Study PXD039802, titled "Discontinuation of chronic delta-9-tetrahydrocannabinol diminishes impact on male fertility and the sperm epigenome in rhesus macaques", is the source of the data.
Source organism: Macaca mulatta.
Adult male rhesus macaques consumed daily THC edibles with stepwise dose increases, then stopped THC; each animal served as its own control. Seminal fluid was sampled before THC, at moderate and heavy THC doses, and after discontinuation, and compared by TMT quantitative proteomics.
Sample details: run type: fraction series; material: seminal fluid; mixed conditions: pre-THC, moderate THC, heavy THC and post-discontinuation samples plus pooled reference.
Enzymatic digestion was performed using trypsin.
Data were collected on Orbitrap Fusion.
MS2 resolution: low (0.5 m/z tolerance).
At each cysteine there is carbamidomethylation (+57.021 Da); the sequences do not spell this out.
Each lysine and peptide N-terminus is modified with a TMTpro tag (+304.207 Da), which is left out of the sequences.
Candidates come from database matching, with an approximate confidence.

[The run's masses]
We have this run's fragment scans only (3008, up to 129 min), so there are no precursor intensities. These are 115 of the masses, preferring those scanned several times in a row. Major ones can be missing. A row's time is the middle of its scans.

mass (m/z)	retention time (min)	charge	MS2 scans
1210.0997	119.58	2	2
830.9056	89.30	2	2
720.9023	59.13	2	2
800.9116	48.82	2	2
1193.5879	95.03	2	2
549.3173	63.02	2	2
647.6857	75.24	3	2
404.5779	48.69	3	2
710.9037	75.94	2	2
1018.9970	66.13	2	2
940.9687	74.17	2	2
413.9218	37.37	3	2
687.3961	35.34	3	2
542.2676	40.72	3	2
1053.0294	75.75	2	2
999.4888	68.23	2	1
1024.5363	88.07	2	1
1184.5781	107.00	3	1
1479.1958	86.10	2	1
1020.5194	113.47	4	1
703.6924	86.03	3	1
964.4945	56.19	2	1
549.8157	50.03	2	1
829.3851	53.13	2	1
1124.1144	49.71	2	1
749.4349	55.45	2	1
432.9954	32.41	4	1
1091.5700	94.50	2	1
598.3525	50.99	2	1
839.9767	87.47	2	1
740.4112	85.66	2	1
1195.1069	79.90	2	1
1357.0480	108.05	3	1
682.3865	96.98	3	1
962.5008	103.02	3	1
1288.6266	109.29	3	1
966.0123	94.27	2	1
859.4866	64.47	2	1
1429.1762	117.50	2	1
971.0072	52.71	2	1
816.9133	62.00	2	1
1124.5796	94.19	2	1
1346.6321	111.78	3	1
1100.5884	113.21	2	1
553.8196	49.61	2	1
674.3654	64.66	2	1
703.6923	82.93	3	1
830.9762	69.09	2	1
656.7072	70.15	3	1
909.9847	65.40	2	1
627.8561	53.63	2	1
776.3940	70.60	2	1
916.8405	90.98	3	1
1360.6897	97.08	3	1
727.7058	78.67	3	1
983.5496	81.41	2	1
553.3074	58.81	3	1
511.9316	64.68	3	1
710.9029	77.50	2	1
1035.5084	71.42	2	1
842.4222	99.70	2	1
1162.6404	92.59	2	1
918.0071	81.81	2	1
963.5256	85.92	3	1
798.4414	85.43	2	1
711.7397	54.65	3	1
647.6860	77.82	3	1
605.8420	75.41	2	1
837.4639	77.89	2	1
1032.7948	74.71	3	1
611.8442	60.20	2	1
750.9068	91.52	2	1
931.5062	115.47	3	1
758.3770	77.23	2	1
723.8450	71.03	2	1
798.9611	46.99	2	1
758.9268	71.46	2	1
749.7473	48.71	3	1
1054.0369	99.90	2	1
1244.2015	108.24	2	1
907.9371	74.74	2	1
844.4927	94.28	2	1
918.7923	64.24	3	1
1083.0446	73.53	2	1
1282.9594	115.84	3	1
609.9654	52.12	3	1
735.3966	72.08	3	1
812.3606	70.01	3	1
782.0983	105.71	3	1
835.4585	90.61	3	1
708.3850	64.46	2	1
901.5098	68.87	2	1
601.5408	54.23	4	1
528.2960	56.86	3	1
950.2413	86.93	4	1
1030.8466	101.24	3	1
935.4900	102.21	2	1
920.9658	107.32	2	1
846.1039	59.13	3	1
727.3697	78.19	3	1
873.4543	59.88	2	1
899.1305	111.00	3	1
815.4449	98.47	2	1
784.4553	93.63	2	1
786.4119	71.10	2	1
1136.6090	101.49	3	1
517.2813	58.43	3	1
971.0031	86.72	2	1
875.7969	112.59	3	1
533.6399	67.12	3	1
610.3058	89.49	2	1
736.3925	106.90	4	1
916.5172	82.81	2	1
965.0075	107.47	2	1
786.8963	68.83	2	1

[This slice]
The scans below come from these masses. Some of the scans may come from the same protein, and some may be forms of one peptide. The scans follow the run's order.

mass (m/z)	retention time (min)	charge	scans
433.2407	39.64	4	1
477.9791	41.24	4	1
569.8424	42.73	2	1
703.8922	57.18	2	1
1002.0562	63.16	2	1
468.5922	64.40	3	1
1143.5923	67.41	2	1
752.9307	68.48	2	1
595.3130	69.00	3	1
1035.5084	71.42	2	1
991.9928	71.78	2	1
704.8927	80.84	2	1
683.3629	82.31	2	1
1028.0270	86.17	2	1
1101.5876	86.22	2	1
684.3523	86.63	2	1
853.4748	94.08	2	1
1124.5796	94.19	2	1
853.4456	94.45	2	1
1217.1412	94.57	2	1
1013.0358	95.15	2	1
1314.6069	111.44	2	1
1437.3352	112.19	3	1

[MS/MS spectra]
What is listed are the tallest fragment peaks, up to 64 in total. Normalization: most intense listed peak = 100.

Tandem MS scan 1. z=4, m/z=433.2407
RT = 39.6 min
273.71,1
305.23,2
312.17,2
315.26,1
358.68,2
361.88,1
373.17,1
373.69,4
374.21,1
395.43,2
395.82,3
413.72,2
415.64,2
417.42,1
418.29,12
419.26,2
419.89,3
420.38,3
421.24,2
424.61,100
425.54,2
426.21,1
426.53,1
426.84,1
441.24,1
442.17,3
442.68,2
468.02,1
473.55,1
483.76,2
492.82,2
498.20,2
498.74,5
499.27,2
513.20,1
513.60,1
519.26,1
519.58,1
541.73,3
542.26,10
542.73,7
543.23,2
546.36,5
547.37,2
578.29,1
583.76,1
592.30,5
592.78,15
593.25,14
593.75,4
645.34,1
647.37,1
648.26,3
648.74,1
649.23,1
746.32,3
Putative IDs: none found

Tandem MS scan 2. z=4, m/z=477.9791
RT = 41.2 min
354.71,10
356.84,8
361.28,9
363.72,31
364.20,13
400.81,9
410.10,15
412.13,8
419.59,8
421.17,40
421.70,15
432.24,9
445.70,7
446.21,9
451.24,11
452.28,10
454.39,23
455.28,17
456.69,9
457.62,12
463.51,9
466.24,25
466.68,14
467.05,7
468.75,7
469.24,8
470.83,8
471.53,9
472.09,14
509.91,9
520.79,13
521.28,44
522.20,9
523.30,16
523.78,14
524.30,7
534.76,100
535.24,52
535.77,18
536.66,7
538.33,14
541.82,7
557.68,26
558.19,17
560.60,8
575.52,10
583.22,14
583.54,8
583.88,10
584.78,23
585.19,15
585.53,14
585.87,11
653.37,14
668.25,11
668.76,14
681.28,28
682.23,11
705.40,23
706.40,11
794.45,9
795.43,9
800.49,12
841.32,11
Putative IDs:
1. IRPMEHCCCSVR 0.85
Interpreted peaks: 361.28 y3, 412.13 y6-H2O(2+), 421.17 y6(2+), 521.28 y4, 522.20 y4 M+1, 534.76 b6(2+), 668.25 y10(2+), 681.28 y5, 682.23 y5 M+1, 841.32 y6

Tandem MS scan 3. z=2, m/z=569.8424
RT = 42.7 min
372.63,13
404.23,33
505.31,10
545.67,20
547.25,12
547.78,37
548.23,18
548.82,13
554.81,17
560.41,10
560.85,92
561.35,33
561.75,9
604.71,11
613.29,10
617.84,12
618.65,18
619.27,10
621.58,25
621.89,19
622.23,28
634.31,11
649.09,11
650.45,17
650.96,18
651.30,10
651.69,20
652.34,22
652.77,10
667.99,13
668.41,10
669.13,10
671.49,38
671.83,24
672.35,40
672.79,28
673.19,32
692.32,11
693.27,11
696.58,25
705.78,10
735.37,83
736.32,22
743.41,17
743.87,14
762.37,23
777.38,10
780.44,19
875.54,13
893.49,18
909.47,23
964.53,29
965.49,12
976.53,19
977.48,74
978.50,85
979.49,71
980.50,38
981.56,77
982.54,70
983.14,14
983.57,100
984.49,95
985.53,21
Putative IDs:
1. VTSTSLAR 0.99
Interpreted peaks: 404.23 b1, 505.31 b2, 547.25 y5, 560.85 prec-H2O(2+), 634.31 y6, 693.27 b4, 735.37 y7, 736.32 y7 M+1, 762.37 b5-H2O, 780.44 b5, 875.54 b6-H2O, 893.49 b6, 964.53 b7, 965.49 b7 M+1

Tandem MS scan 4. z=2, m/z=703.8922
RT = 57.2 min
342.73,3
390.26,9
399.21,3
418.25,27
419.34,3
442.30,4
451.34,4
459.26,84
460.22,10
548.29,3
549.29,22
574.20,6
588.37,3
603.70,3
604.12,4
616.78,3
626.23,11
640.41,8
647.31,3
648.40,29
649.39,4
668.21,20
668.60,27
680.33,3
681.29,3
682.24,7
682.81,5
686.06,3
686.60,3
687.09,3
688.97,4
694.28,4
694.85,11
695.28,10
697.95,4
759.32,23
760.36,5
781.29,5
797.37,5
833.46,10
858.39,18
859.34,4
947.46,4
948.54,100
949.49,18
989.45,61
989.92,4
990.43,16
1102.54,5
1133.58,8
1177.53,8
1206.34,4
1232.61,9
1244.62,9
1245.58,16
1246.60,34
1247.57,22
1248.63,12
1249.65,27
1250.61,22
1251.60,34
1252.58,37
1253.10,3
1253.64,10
Putative IDs:
1. IMVGQDGQVR 0.99
Interpreted peaks: 390.26 a1, 418.25 b1, 419.34 b1 M+1, 442.30 y4-NH3, 459.26 y4, 460.22 y4 M+1, 549.29 b2, 574.20 y5, 648.40 b3, 649.39 b3 M+1, 694.85 prec-H2O(2+), 759.32 y7, 760.36 y7 M+1, 833.46 b5, 858.39 y8, 859.34 y8 M+1, 948.54 b6, 949.49 b6 M+1, 989.45 y9, 1133.58 b8, 1232.61 b9

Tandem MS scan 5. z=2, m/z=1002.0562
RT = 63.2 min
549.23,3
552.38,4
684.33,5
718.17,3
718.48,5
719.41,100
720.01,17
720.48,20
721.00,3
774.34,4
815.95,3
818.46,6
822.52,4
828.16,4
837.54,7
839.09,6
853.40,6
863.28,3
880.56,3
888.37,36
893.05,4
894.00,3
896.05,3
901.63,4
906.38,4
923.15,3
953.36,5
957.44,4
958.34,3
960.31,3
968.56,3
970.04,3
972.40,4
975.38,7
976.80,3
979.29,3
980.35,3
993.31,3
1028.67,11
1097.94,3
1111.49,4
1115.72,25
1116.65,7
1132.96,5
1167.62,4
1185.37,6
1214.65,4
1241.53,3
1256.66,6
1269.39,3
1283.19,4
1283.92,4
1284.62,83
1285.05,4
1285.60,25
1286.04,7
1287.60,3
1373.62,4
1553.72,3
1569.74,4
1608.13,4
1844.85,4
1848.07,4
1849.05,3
Putative IDs:
1. EGPQGDSPLVPGNK 0.90
Interpreted peaks: 719.41 y4, 818.46 y5, 888.37 b6, 957.44 b7-H2O, 975.38 b7, 1028.67 y7, 1115.72 y8, 1116.65 y8 M+1, 1167.62 b9-H2O, 1256.66 a10, 1284.62 b10, 1287.60 y10, 1569.74 y13

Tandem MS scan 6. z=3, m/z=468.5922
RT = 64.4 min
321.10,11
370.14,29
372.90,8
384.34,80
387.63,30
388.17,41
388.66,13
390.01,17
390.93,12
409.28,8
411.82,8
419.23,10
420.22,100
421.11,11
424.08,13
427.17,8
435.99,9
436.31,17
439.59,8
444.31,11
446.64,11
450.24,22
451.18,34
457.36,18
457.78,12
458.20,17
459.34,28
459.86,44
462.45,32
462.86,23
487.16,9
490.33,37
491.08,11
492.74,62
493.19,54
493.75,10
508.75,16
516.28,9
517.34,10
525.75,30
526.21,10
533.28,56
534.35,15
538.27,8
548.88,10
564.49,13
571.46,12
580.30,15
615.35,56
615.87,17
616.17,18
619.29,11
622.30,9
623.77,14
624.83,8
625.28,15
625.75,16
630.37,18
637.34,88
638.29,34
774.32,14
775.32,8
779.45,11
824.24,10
Putative IDs:
1. DLPHFTVDR 0.99
Interpreted peaks: 384.34 b4(2+), 388.17 y6(2+), 420.22 b1, 421.11 b1 M+1, 427.17 y7-H2O(2+), 436.31 y7(2+), 457.78 b5(2+), 490.33 y4, 492.74 y8(2+), 533.28 b2, 534.35 b2 M+1, 615.35 b8(2+), 630.37 b3, 637.34 y5, 638.29 y5 M+1, 774.32 y6, 775.32 y6 M+1

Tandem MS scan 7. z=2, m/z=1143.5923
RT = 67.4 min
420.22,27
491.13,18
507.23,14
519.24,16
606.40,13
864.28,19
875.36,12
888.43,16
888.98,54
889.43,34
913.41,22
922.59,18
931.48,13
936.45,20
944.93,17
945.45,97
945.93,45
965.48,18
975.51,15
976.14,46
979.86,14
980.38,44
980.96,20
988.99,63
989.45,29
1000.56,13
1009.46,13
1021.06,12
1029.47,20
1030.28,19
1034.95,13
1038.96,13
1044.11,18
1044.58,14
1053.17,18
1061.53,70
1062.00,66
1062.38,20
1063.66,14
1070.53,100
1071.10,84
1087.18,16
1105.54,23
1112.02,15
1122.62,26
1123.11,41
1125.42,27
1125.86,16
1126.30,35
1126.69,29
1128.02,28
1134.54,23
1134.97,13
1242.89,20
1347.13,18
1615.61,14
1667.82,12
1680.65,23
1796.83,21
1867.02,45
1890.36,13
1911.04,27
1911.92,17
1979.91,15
Putative IDs:
1. DVSEPIVFLQQM(ox)QEFR 0.90
Interpreted peaks: 420.22 b1, 491.13 a2, 519.24 b2, 606.40 b3, 945.45 b6, 965.48 y7-NH3, 1044.58 b7, 1134.54 prec-H2O(2+), 1680.65 y13, 1867.02 y15

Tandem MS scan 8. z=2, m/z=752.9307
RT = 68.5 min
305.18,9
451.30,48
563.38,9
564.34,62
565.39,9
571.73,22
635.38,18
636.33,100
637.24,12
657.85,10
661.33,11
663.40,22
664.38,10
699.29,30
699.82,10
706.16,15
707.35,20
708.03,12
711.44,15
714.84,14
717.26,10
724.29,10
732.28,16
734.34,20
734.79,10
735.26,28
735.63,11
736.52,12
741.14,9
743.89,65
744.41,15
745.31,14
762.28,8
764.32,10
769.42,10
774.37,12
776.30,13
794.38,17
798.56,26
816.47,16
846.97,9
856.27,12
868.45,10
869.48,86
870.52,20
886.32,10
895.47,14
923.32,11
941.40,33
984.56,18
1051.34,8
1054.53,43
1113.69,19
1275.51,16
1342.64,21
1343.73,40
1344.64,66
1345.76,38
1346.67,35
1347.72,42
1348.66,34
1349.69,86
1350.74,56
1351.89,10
Putative IDs:
1. SEDASFLK 0.99
Interpreted peaks: 451.30 y1, 564.34 y2, 565.39 y2 M+1, 636.33 b3, 637.24 b3 M+1, 707.35 b4, 711.44 y3, 743.89 prec-H2O(2+), 776.30 b5-H2O, 794.38 b5, 798.56 y4, 869.48 y5, 870.52 y5 M+1, 941.40 b6, 984.56 y6, 1054.53 b7, 1113.69 y7

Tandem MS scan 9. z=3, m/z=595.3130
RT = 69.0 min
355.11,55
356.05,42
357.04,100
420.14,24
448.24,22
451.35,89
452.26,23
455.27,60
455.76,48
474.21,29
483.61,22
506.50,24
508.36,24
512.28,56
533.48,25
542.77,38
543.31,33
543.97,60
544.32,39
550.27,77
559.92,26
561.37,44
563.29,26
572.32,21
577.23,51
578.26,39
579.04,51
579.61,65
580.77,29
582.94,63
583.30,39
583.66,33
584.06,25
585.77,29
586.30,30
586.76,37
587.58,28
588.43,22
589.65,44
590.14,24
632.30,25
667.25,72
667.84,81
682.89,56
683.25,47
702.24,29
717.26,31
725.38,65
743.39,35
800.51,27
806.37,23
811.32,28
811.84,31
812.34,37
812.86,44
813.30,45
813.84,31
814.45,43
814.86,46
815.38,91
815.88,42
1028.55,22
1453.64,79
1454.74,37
Putative IDs:
1. DGTFLNLASDDRR 0.95
Interpreted peaks: 420.14 b1, 455.76 y12(3+), 474.21 y8(2+), 533.48 b7(2+), 550.27 a3, 559.92 b8-H2O(2+), 561.37 y4, 589.65 prec-H2O(3+), 682.89 y12(2+), 702.24 y6-NH3, 725.38 b4, 1453.64 b11, 1454.74 b11 M+1

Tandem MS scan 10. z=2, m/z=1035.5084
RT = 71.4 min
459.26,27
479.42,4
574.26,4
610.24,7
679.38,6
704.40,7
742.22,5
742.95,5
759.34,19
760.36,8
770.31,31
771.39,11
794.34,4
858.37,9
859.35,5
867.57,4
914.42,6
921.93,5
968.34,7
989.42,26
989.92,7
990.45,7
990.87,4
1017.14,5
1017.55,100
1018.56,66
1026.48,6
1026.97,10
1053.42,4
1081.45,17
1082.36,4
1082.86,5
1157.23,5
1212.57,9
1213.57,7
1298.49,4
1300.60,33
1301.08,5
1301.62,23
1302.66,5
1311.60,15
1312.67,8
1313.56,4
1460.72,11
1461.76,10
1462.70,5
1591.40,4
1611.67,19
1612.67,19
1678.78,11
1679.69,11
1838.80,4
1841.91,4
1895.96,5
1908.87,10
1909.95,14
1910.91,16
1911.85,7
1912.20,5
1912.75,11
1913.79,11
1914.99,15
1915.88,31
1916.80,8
Against scan 4, this peptide measures about 663.23 Da heavier. The peaks in common include scan 4's y4, y5, y7, y8 and y9. Moved by the same mass: scan 4's b1 to 1081.45 (b7 here), b2 to 1212.57 (b8 here), b3 to 1311.60 (b9 here), b6 to 1611.67 (b12 here), b9 to 1895.96 (b15 here).
Putative IDs:
1. SSMCPTIMVGQDGQVR 0.99
Interpreted peaks: 459.26 y4, 479.42 b2, 574.26 y5, 610.24 b3, 759.34 y7, 760.36 y7 M+1, 770.31 b4, 771.39 b4 M+1, 858.37 y8, 859.35 y8 M+1, 968.34 b6, 989.42 y9, 1026.48 prec-H2O(2+), 1053.42 a7, 1081.45 b7, 1082.36 b7 M+1, 1212.57 b8, 1213.57 b8 M+1, 1300.60 y12, 1311.60 b9, 1312.67 b9 M+1, 1460.72 y13, 1461.76 y13 M+1, 1611.67 b12, 1612.67 b12 M+1, 1678.78 y15, 1679.69 y15 M+1, 1895.96 b15

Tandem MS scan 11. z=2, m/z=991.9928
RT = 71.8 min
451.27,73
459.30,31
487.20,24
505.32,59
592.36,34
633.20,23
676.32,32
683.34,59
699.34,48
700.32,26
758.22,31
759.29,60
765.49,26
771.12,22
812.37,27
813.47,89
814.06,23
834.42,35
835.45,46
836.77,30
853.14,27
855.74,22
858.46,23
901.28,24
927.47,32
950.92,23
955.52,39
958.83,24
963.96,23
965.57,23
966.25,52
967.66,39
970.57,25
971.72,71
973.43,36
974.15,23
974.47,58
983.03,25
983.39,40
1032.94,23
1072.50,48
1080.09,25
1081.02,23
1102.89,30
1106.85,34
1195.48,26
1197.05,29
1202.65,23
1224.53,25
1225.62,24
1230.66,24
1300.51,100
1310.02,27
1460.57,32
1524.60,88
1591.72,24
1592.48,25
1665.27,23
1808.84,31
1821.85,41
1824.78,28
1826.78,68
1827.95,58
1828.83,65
Compared with scan 10, the neutral mass is about 87.03 Da lighter. Shared peaks include that scan's y4, y7, y8, y12 and y13. Moved by the same mass: scan 10's b4 to 683.34 (b3 here), b9 to 1224.53 (b8 here), b12 to 1524.60 (b11 here), b15 to 1808.84 (b14 here), y15 to 1591.72 (y14 here).
Putative IDs:
1. SMCPTIMVGQDGQVR 0.99
Interpreted peaks: 459.30 y4, 683.34 b3, 759.29 y7, 858.46 y8, 983.03 prec-H2O(2+), 1224.53 b8, 1225.62 b8 M+1, 1300.51 y12, 1460.57 y13, 1524.60 b11, 1591.72 y14, 1808.84 b14

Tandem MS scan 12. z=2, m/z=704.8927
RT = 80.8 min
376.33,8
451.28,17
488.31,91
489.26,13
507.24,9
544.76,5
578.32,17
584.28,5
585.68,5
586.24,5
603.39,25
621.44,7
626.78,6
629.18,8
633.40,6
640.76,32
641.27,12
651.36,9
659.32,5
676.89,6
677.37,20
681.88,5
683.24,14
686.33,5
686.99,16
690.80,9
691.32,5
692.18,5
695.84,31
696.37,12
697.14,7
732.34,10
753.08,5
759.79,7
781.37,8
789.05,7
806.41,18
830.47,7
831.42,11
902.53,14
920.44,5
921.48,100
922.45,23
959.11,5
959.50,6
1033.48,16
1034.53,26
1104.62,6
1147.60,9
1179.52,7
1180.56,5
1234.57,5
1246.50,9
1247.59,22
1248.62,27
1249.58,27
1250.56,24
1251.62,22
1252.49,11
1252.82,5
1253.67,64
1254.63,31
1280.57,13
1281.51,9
Putative IDs:
1. AMAVEDIISR 0.99
Interpreted peaks: 376.33 b1, 488.31 y4, 507.24 b2, 578.32 b3, 586.24 y5-NH3, 603.39 y5, 659.32 b4-H2O, 677.37 b4, 695.84 prec-H2O(2+), 732.34 y6, 806.41 b5, 831.42 y7, 902.53 y8, 921.48 b6, 922.45 b6 M+1, 1033.48 y9, 1034.53 b7, 1147.60 b8, 1234.57 b9

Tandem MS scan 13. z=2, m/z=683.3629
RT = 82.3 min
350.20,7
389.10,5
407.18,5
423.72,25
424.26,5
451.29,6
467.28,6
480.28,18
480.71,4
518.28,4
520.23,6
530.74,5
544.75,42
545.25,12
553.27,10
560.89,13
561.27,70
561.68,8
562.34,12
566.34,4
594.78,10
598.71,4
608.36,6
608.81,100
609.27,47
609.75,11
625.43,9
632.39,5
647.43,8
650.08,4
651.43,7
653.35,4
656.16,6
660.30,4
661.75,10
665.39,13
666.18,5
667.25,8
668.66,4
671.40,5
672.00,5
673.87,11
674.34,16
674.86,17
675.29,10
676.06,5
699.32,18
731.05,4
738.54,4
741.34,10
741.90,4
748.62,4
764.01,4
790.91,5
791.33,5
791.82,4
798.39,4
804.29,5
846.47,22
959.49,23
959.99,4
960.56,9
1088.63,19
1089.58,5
Putative IDs:
1. GSLHFIEQM 0.99
Interpreted peaks: 389.10 y3-H2O, 407.18 y3, 423.72 b5(2+), 480.28 b6(2+), 520.23 y4, 544.75 b7(2+), 562.34 b3, 608.81 b8(2+), 667.25 y5, 671.40 a4, 674.34 prec-H2O(2+), 699.32 b4, 804.29 y6, 846.47 b5, 959.49 b6, 1088.63 b7, 1089.58 b7 M+1

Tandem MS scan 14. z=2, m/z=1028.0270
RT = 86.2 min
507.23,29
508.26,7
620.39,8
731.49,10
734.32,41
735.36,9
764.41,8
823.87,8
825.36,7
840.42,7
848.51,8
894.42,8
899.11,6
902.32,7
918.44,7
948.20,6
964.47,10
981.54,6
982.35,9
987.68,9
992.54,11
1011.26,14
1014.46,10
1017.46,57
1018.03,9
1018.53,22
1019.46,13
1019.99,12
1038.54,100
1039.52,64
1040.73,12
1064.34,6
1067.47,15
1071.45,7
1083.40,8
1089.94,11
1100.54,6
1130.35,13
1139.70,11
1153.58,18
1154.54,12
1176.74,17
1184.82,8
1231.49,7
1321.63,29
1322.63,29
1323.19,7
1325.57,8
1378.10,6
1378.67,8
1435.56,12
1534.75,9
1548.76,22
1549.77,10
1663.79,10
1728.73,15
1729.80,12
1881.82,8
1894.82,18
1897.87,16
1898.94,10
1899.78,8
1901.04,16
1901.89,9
Putative IDs:
1. SDLNPAN(deam)GSYPFQALR 0.99
Interpreted peaks: 507.23 b2, 508.26 b2 M+1, 620.39 b3, 731.49 y6, 734.32 b4, 735.36 b4 M+1, 894.42 y7, 902.32 b6, 964.47 y8-NH3, 981.54 y8, 1017.46 b7, 1038.54 y9, 1039.52 y9 M+1, 1153.58 y10, 1154.54 y10 M+1, 1321.63 y12, 1322.63 y12 M+1, 1435.56 y13, 1548.76 y14, 1549.77 y14 M+1, 1663.79 y15

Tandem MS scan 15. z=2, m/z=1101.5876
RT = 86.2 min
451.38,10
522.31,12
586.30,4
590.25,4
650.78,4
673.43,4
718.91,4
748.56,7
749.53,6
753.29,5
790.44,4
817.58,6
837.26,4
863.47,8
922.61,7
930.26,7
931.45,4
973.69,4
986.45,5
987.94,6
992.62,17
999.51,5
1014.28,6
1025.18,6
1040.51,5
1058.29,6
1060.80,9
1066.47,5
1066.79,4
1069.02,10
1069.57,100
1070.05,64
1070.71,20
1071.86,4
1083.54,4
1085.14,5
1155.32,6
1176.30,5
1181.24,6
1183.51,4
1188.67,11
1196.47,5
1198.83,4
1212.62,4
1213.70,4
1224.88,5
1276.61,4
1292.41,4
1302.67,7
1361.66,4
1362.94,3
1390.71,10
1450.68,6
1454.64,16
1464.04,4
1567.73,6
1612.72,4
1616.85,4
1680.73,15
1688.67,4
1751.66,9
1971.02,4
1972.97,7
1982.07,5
Putative IDs:
1. TMSEM(ox)GGPVEDLIAK 0.95
2. TM(ox)SEMGGPVEDLIAK 0.05
The peaks do not settle the modification site.
Interpreted peaks (first sequence): 451.38 y1, 522.31 y2, 748.56 y4, 753.29 b4, 863.47 y5, 986.45 a7, 992.62 y6, 1014.28 b7, 1083.54 a8, 1188.67 y8, 1302.67 y10, 1454.64 b11, 1567.73 b12, 1680.73 b13, 1751.66 b14

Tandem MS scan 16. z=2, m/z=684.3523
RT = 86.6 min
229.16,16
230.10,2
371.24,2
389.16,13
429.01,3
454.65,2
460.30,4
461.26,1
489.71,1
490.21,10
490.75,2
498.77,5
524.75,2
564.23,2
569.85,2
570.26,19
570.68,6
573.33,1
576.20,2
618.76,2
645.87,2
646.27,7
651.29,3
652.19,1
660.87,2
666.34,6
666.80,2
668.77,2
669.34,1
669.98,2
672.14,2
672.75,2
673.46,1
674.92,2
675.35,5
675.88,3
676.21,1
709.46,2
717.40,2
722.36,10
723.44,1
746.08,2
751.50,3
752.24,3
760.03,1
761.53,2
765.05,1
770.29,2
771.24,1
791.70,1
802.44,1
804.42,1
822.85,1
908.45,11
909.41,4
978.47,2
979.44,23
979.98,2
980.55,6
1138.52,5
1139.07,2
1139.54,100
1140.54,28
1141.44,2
Putative IDs:
1. STASAWACPL 0.99
Interpreted peaks: 229.16 y2, 389.16 y3, 460.30 y4, 461.26 y4 M+1, 564.23 b3, 646.27 y5, 651.29 b4, 652.19 b4 M+1, 675.35 prec-H2O(2+), 717.40 y6, 722.36 b5, 723.44 b5 M+1, 908.45 b6, 909.41 b6 M+1, 979.44 b7, 1139.54 b8, 1140.54 b8 M+1

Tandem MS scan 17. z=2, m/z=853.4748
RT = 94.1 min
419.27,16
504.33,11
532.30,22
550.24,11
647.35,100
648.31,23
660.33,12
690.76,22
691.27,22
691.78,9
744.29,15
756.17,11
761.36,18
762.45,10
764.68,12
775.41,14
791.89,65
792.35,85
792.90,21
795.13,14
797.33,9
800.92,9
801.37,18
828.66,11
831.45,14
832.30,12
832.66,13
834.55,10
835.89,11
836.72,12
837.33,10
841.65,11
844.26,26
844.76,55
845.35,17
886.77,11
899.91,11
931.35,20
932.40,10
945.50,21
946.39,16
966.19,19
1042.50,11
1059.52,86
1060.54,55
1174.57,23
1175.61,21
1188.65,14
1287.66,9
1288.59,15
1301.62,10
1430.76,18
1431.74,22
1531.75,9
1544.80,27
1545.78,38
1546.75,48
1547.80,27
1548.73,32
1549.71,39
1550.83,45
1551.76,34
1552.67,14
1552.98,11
Putative IDs:
1. NIDQAVTAALETR 0.99
Interpreted peaks: 419.27 b1, 504.33 a2, 532.30 b2, 647.35 b3, 648.31 b3 M+1, 660.33 y6, 761.36 y7, 762.45 y7 M+1, 775.41 b4, 844.76 prec-H2O(2+), 931.35 y9, 932.40 y9 M+1, 945.50 b6, 1042.50 y10-NH3, 1059.52 y10, 1060.54 y10 M+1, 1174.57 y11, 1175.61 y11 M+1, 1188.65 b9, 1287.66 y12, 1301.62 b10, 1430.76 b11, 1531.75 b12

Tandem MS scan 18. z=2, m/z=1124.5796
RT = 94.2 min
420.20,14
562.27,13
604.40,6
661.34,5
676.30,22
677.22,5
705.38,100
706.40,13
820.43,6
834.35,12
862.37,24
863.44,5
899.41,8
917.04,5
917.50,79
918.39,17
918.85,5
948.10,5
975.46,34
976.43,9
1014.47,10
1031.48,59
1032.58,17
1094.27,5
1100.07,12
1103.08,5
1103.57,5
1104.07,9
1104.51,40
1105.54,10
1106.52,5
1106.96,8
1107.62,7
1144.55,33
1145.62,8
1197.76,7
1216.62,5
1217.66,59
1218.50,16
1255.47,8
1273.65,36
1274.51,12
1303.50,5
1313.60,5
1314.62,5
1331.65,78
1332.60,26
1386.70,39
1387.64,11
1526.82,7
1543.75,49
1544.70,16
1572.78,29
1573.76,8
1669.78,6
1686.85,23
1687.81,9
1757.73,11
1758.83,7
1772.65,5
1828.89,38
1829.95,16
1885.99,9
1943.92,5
Putative IDs:
1. DAANWLEINPDTGAISTR 0.99
Interpreted peaks: 420.20 b1, 562.27 b3, 604.40 y6, 676.30 b4, 677.22 b4 M+1, 705.38 y7, 706.40 y7 M+1, 820.43 y8, 834.35 a5, 862.37 b5, 863.44 b5 M+1, 899.41 y9-H2O, 917.50 y9, 918.39 y9 M+1, 975.46 b6, 976.43 b6 M+1, 1014.47 y10-NH3, 1031.48 y10, 1032.58 y10 M+1, 1104.51 b7, 1105.54 b7 M+1, 1144.55 y11, 1145.62 y11 M+1, 1217.66 b8, 1218.50 b8 M+1, 1273.65 y12, 1274.51 y12 M+1, 1313.60 b9-H2O, 1314.62 b9-NH3, 1331.65 b9, 1332.60 b9 M+1, 1386.70 y13, 1387.64 y13 M+1, 1526.82 b11-NH3, 1543.75 b11, 1544.70 b11 M+1, 1572.78 y14, 1573.76 y14 M+1, 1669.78 y15-NH3, 1686.85 y15, 1687.81 y15 M+1, 1757.73 y16, 1758.83 y16 M+1, 1828.89 y17, 1829.95 y17 M+1, 1885.99 b15

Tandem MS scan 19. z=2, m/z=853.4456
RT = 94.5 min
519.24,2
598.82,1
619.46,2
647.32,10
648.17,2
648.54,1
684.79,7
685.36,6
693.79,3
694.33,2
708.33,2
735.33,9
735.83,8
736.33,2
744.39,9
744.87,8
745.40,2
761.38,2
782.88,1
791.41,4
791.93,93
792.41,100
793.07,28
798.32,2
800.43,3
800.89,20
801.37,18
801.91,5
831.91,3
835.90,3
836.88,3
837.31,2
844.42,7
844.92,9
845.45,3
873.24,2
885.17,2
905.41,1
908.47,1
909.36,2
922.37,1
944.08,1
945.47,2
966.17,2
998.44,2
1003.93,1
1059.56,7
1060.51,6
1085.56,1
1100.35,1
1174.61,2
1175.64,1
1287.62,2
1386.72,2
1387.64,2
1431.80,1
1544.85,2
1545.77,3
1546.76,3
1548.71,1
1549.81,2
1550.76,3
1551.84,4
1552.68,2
Putative IDs:
1. DNTYSLSSTLTLS 0.80
Interpreted peaks: 708.33 y7, 844.42 prec-H2O(2+)

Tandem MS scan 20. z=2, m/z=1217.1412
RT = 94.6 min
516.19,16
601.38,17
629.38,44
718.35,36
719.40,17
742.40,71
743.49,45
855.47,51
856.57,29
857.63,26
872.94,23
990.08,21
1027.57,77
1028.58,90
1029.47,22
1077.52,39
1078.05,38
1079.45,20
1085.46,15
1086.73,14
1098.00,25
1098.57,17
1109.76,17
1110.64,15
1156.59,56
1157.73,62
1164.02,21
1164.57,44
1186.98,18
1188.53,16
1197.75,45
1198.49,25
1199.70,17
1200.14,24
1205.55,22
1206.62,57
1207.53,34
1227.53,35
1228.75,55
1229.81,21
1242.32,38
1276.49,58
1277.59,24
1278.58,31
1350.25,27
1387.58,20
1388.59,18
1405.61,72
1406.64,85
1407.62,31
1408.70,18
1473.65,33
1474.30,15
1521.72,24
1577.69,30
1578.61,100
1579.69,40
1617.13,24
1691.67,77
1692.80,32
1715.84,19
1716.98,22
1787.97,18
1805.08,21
Putative IDs: no confident match

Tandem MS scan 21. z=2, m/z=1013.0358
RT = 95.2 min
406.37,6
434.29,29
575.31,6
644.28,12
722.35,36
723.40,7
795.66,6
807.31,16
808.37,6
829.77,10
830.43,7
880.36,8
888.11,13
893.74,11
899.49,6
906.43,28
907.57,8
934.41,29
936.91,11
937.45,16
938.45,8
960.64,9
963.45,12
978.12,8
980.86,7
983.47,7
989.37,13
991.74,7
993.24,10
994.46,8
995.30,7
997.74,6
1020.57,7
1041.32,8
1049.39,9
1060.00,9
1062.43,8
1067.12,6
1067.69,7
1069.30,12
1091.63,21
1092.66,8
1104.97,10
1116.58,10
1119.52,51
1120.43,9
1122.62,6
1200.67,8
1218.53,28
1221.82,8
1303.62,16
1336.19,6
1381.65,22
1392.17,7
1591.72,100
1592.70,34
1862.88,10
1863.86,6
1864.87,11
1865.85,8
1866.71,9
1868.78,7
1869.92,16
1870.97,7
Putative IDs:
1. EPLYVGGAPDFSELAR 0.99
Interpreted peaks: 434.29 b1, 575.31 y5, 644.28 b3, 722.35 y6, 723.40 y6 M+1, 807.31 b4, 808.37 b4 M+1, 906.43 b5, 907.57 b5 M+1, 934.41 y8, 963.45 b6, 1020.57 b7, 1062.43 y10, 1091.63 b8, 1092.66 b8 M+1, 1119.52 y11, 1120.43 y11 M+1, 1200.67 y12-H2O, 1218.53 y12, 1303.62 b10, 1381.65 y13, 1591.72 y15, 1592.70 y15 M+1

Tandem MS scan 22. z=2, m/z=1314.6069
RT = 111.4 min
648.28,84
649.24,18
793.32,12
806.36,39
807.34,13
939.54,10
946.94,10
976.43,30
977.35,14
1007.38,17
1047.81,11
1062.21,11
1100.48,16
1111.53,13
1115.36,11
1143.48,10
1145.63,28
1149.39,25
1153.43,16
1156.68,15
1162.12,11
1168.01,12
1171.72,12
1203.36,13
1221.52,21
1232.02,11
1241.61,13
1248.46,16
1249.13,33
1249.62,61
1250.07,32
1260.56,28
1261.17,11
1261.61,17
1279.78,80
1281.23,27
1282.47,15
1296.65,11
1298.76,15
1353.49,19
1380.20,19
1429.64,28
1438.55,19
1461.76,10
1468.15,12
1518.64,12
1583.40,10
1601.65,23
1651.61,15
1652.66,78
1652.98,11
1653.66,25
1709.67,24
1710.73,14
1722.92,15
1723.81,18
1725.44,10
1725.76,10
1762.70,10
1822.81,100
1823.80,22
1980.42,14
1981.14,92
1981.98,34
Putative IDs:
1. NYMDAQYYGEIGIGTPPQCF 0.75
Interpreted peaks: 648.28 y5, 649.24 y5 M+1, 806.36 y7, 807.34 y7 M+1, 976.43 y9, 977.35 y9 M+1, 1353.49 b8, 1438.55 y13, 1601.65 y14, 1652.66 b11, 1709.67 b12, 1710.73 b12 M+1, 1822.81 b13, 1823.80 b13 M+1, 1981.14 b15, 1981.98 b15 M+1

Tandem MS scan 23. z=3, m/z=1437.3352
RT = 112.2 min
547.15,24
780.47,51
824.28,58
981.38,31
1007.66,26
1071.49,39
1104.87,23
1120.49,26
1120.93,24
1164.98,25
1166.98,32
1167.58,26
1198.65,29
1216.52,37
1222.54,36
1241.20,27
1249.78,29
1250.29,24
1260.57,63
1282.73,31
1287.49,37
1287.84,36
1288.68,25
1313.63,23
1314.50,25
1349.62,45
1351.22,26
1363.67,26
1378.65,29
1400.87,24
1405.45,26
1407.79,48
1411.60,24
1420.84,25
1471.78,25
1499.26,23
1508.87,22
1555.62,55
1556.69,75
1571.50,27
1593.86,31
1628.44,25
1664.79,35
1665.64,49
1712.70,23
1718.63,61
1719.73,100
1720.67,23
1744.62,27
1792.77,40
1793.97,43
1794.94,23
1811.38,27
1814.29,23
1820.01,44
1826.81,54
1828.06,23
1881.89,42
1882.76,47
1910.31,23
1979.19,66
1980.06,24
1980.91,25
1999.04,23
Putative IDs:
1. AALGYNILTQEDAQSVYDATYYGGQCETVYNGEWR 0.90
Interpreted peaks: 547.15 y4, 780.47 b5, 824.28 y6, 1007.66 b7, 1071.49 b17(2+), 1164.98 b19(2+), 1166.98 y19(2+), 1287.49 b21-H2O(2+), 1313.63 y10, 1314.50 y22-H2O(2+), 1349.62 b10, 1378.65 b22(2+), 1499.26 b25(2+), 1555.62 y13, 1593.86 b12, 1664.79 b13, 1718.63 y14, 1792.77 b14, 1793.97 b14 M+1, 1881.89 y15, 1882.76 y15 M+1, 1979.19 b16, 1980.06 b16 M+1

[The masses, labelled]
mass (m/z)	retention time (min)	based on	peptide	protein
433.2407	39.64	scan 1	no label	-
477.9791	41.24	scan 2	IRPMEHCCCSVR	Adhesion G-protein coupled receptor G2 (A0A8J8Y8Z3)
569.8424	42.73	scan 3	VTSTSLAR	PLBD2
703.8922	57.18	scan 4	IMVGQDGQVR	Glutathione hydrolase (A0A5F7ZVA7)
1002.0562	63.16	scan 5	EGPQGDSPLVPGNK	PLBD2
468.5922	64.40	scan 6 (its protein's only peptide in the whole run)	DLPHFTVDR	Peptidase metallopeptidase domain-containing protein (A0A8J8XUI8) (rests on one peptide)
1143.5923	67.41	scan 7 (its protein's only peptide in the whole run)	DVSEPIVFLQQM(ox)QEFR	TRIM13 (rests on one peptide)
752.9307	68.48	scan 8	SEDASFLK	C8A
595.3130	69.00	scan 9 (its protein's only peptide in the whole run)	DGTFLNLASDDRR	NEO1 (rests on one peptide)
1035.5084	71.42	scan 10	SSMCPTIMVGQDGQVR	Glutathione hydrolase (A0A5F7ZVA7)
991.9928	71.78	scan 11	SMCPTIMVGQDGQVR	Glutathione hydrolase (A0A5F7ZVA7)
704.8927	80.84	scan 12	AMAVEDIISR	C8A
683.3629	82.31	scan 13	GSLHFIEQM	Adhesion G-protein coupled receptor G2 (A0A8J8Y8Z3)
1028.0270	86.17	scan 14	SDLNPAN(deam)GSYPFQALR	PLBD2
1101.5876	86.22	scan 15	TMSEM(ox)GGPVEDLIAK (site uncertain)	IFITM10
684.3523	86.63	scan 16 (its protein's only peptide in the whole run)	STASAWACPL	GGT6 (rests on one peptide)
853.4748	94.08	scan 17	NIDQAVTAALETR	Glutathione hydrolase (A0A5F7ZVA7)
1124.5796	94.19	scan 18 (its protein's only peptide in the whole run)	DAANWLEINPDTGAISTR	CDH1 (rests on one peptide)
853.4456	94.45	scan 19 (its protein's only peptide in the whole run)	DNTYSLSSTLTLS (uncertain)	IGKC, if the peptide is right (rests on one peptide)
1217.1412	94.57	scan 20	no label	-
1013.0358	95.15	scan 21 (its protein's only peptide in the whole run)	EPLYVGGAPDFSELAR	AGRN (rests on one peptide)
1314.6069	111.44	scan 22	NYMDAQYYGEIGIGTPPQCF (uncertain)	IFITM10, if the peptide is right
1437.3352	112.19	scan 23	AALGYNILTQEDAQSVYDATYYGGQCETVYNGEWR	C8A

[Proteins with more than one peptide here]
- Scans 2 and 13: 2 peptides of Adhesion G-protein coupled receptor G2 (EGK_20311, A0A8J8Y8Z3). These scans cover residues 211-222 and 1009-1017 of its 1017 residues.
- Scans 3, 5 and 14: 3 peptides of Phospholipase B-like (PLBD2, A0A5F7ZMA3). These scans cover residues 283-296, 509-524 and 535-542 of its 653 residues.
- Scans 4, 10, 11 and 17: 4 peptides of Glutathione hydrolase (LOC700936, A0A5F7ZVA7). These scans cover residues 446-461 and 513-525 of its 564 residues.
- Scans 8, 12 and 23: 3 peptides of Complement C8 alpha chain (C8A, F6U5Q9). These scans cover residues 152-186, 270-277 and 413-422 of its 584 residues.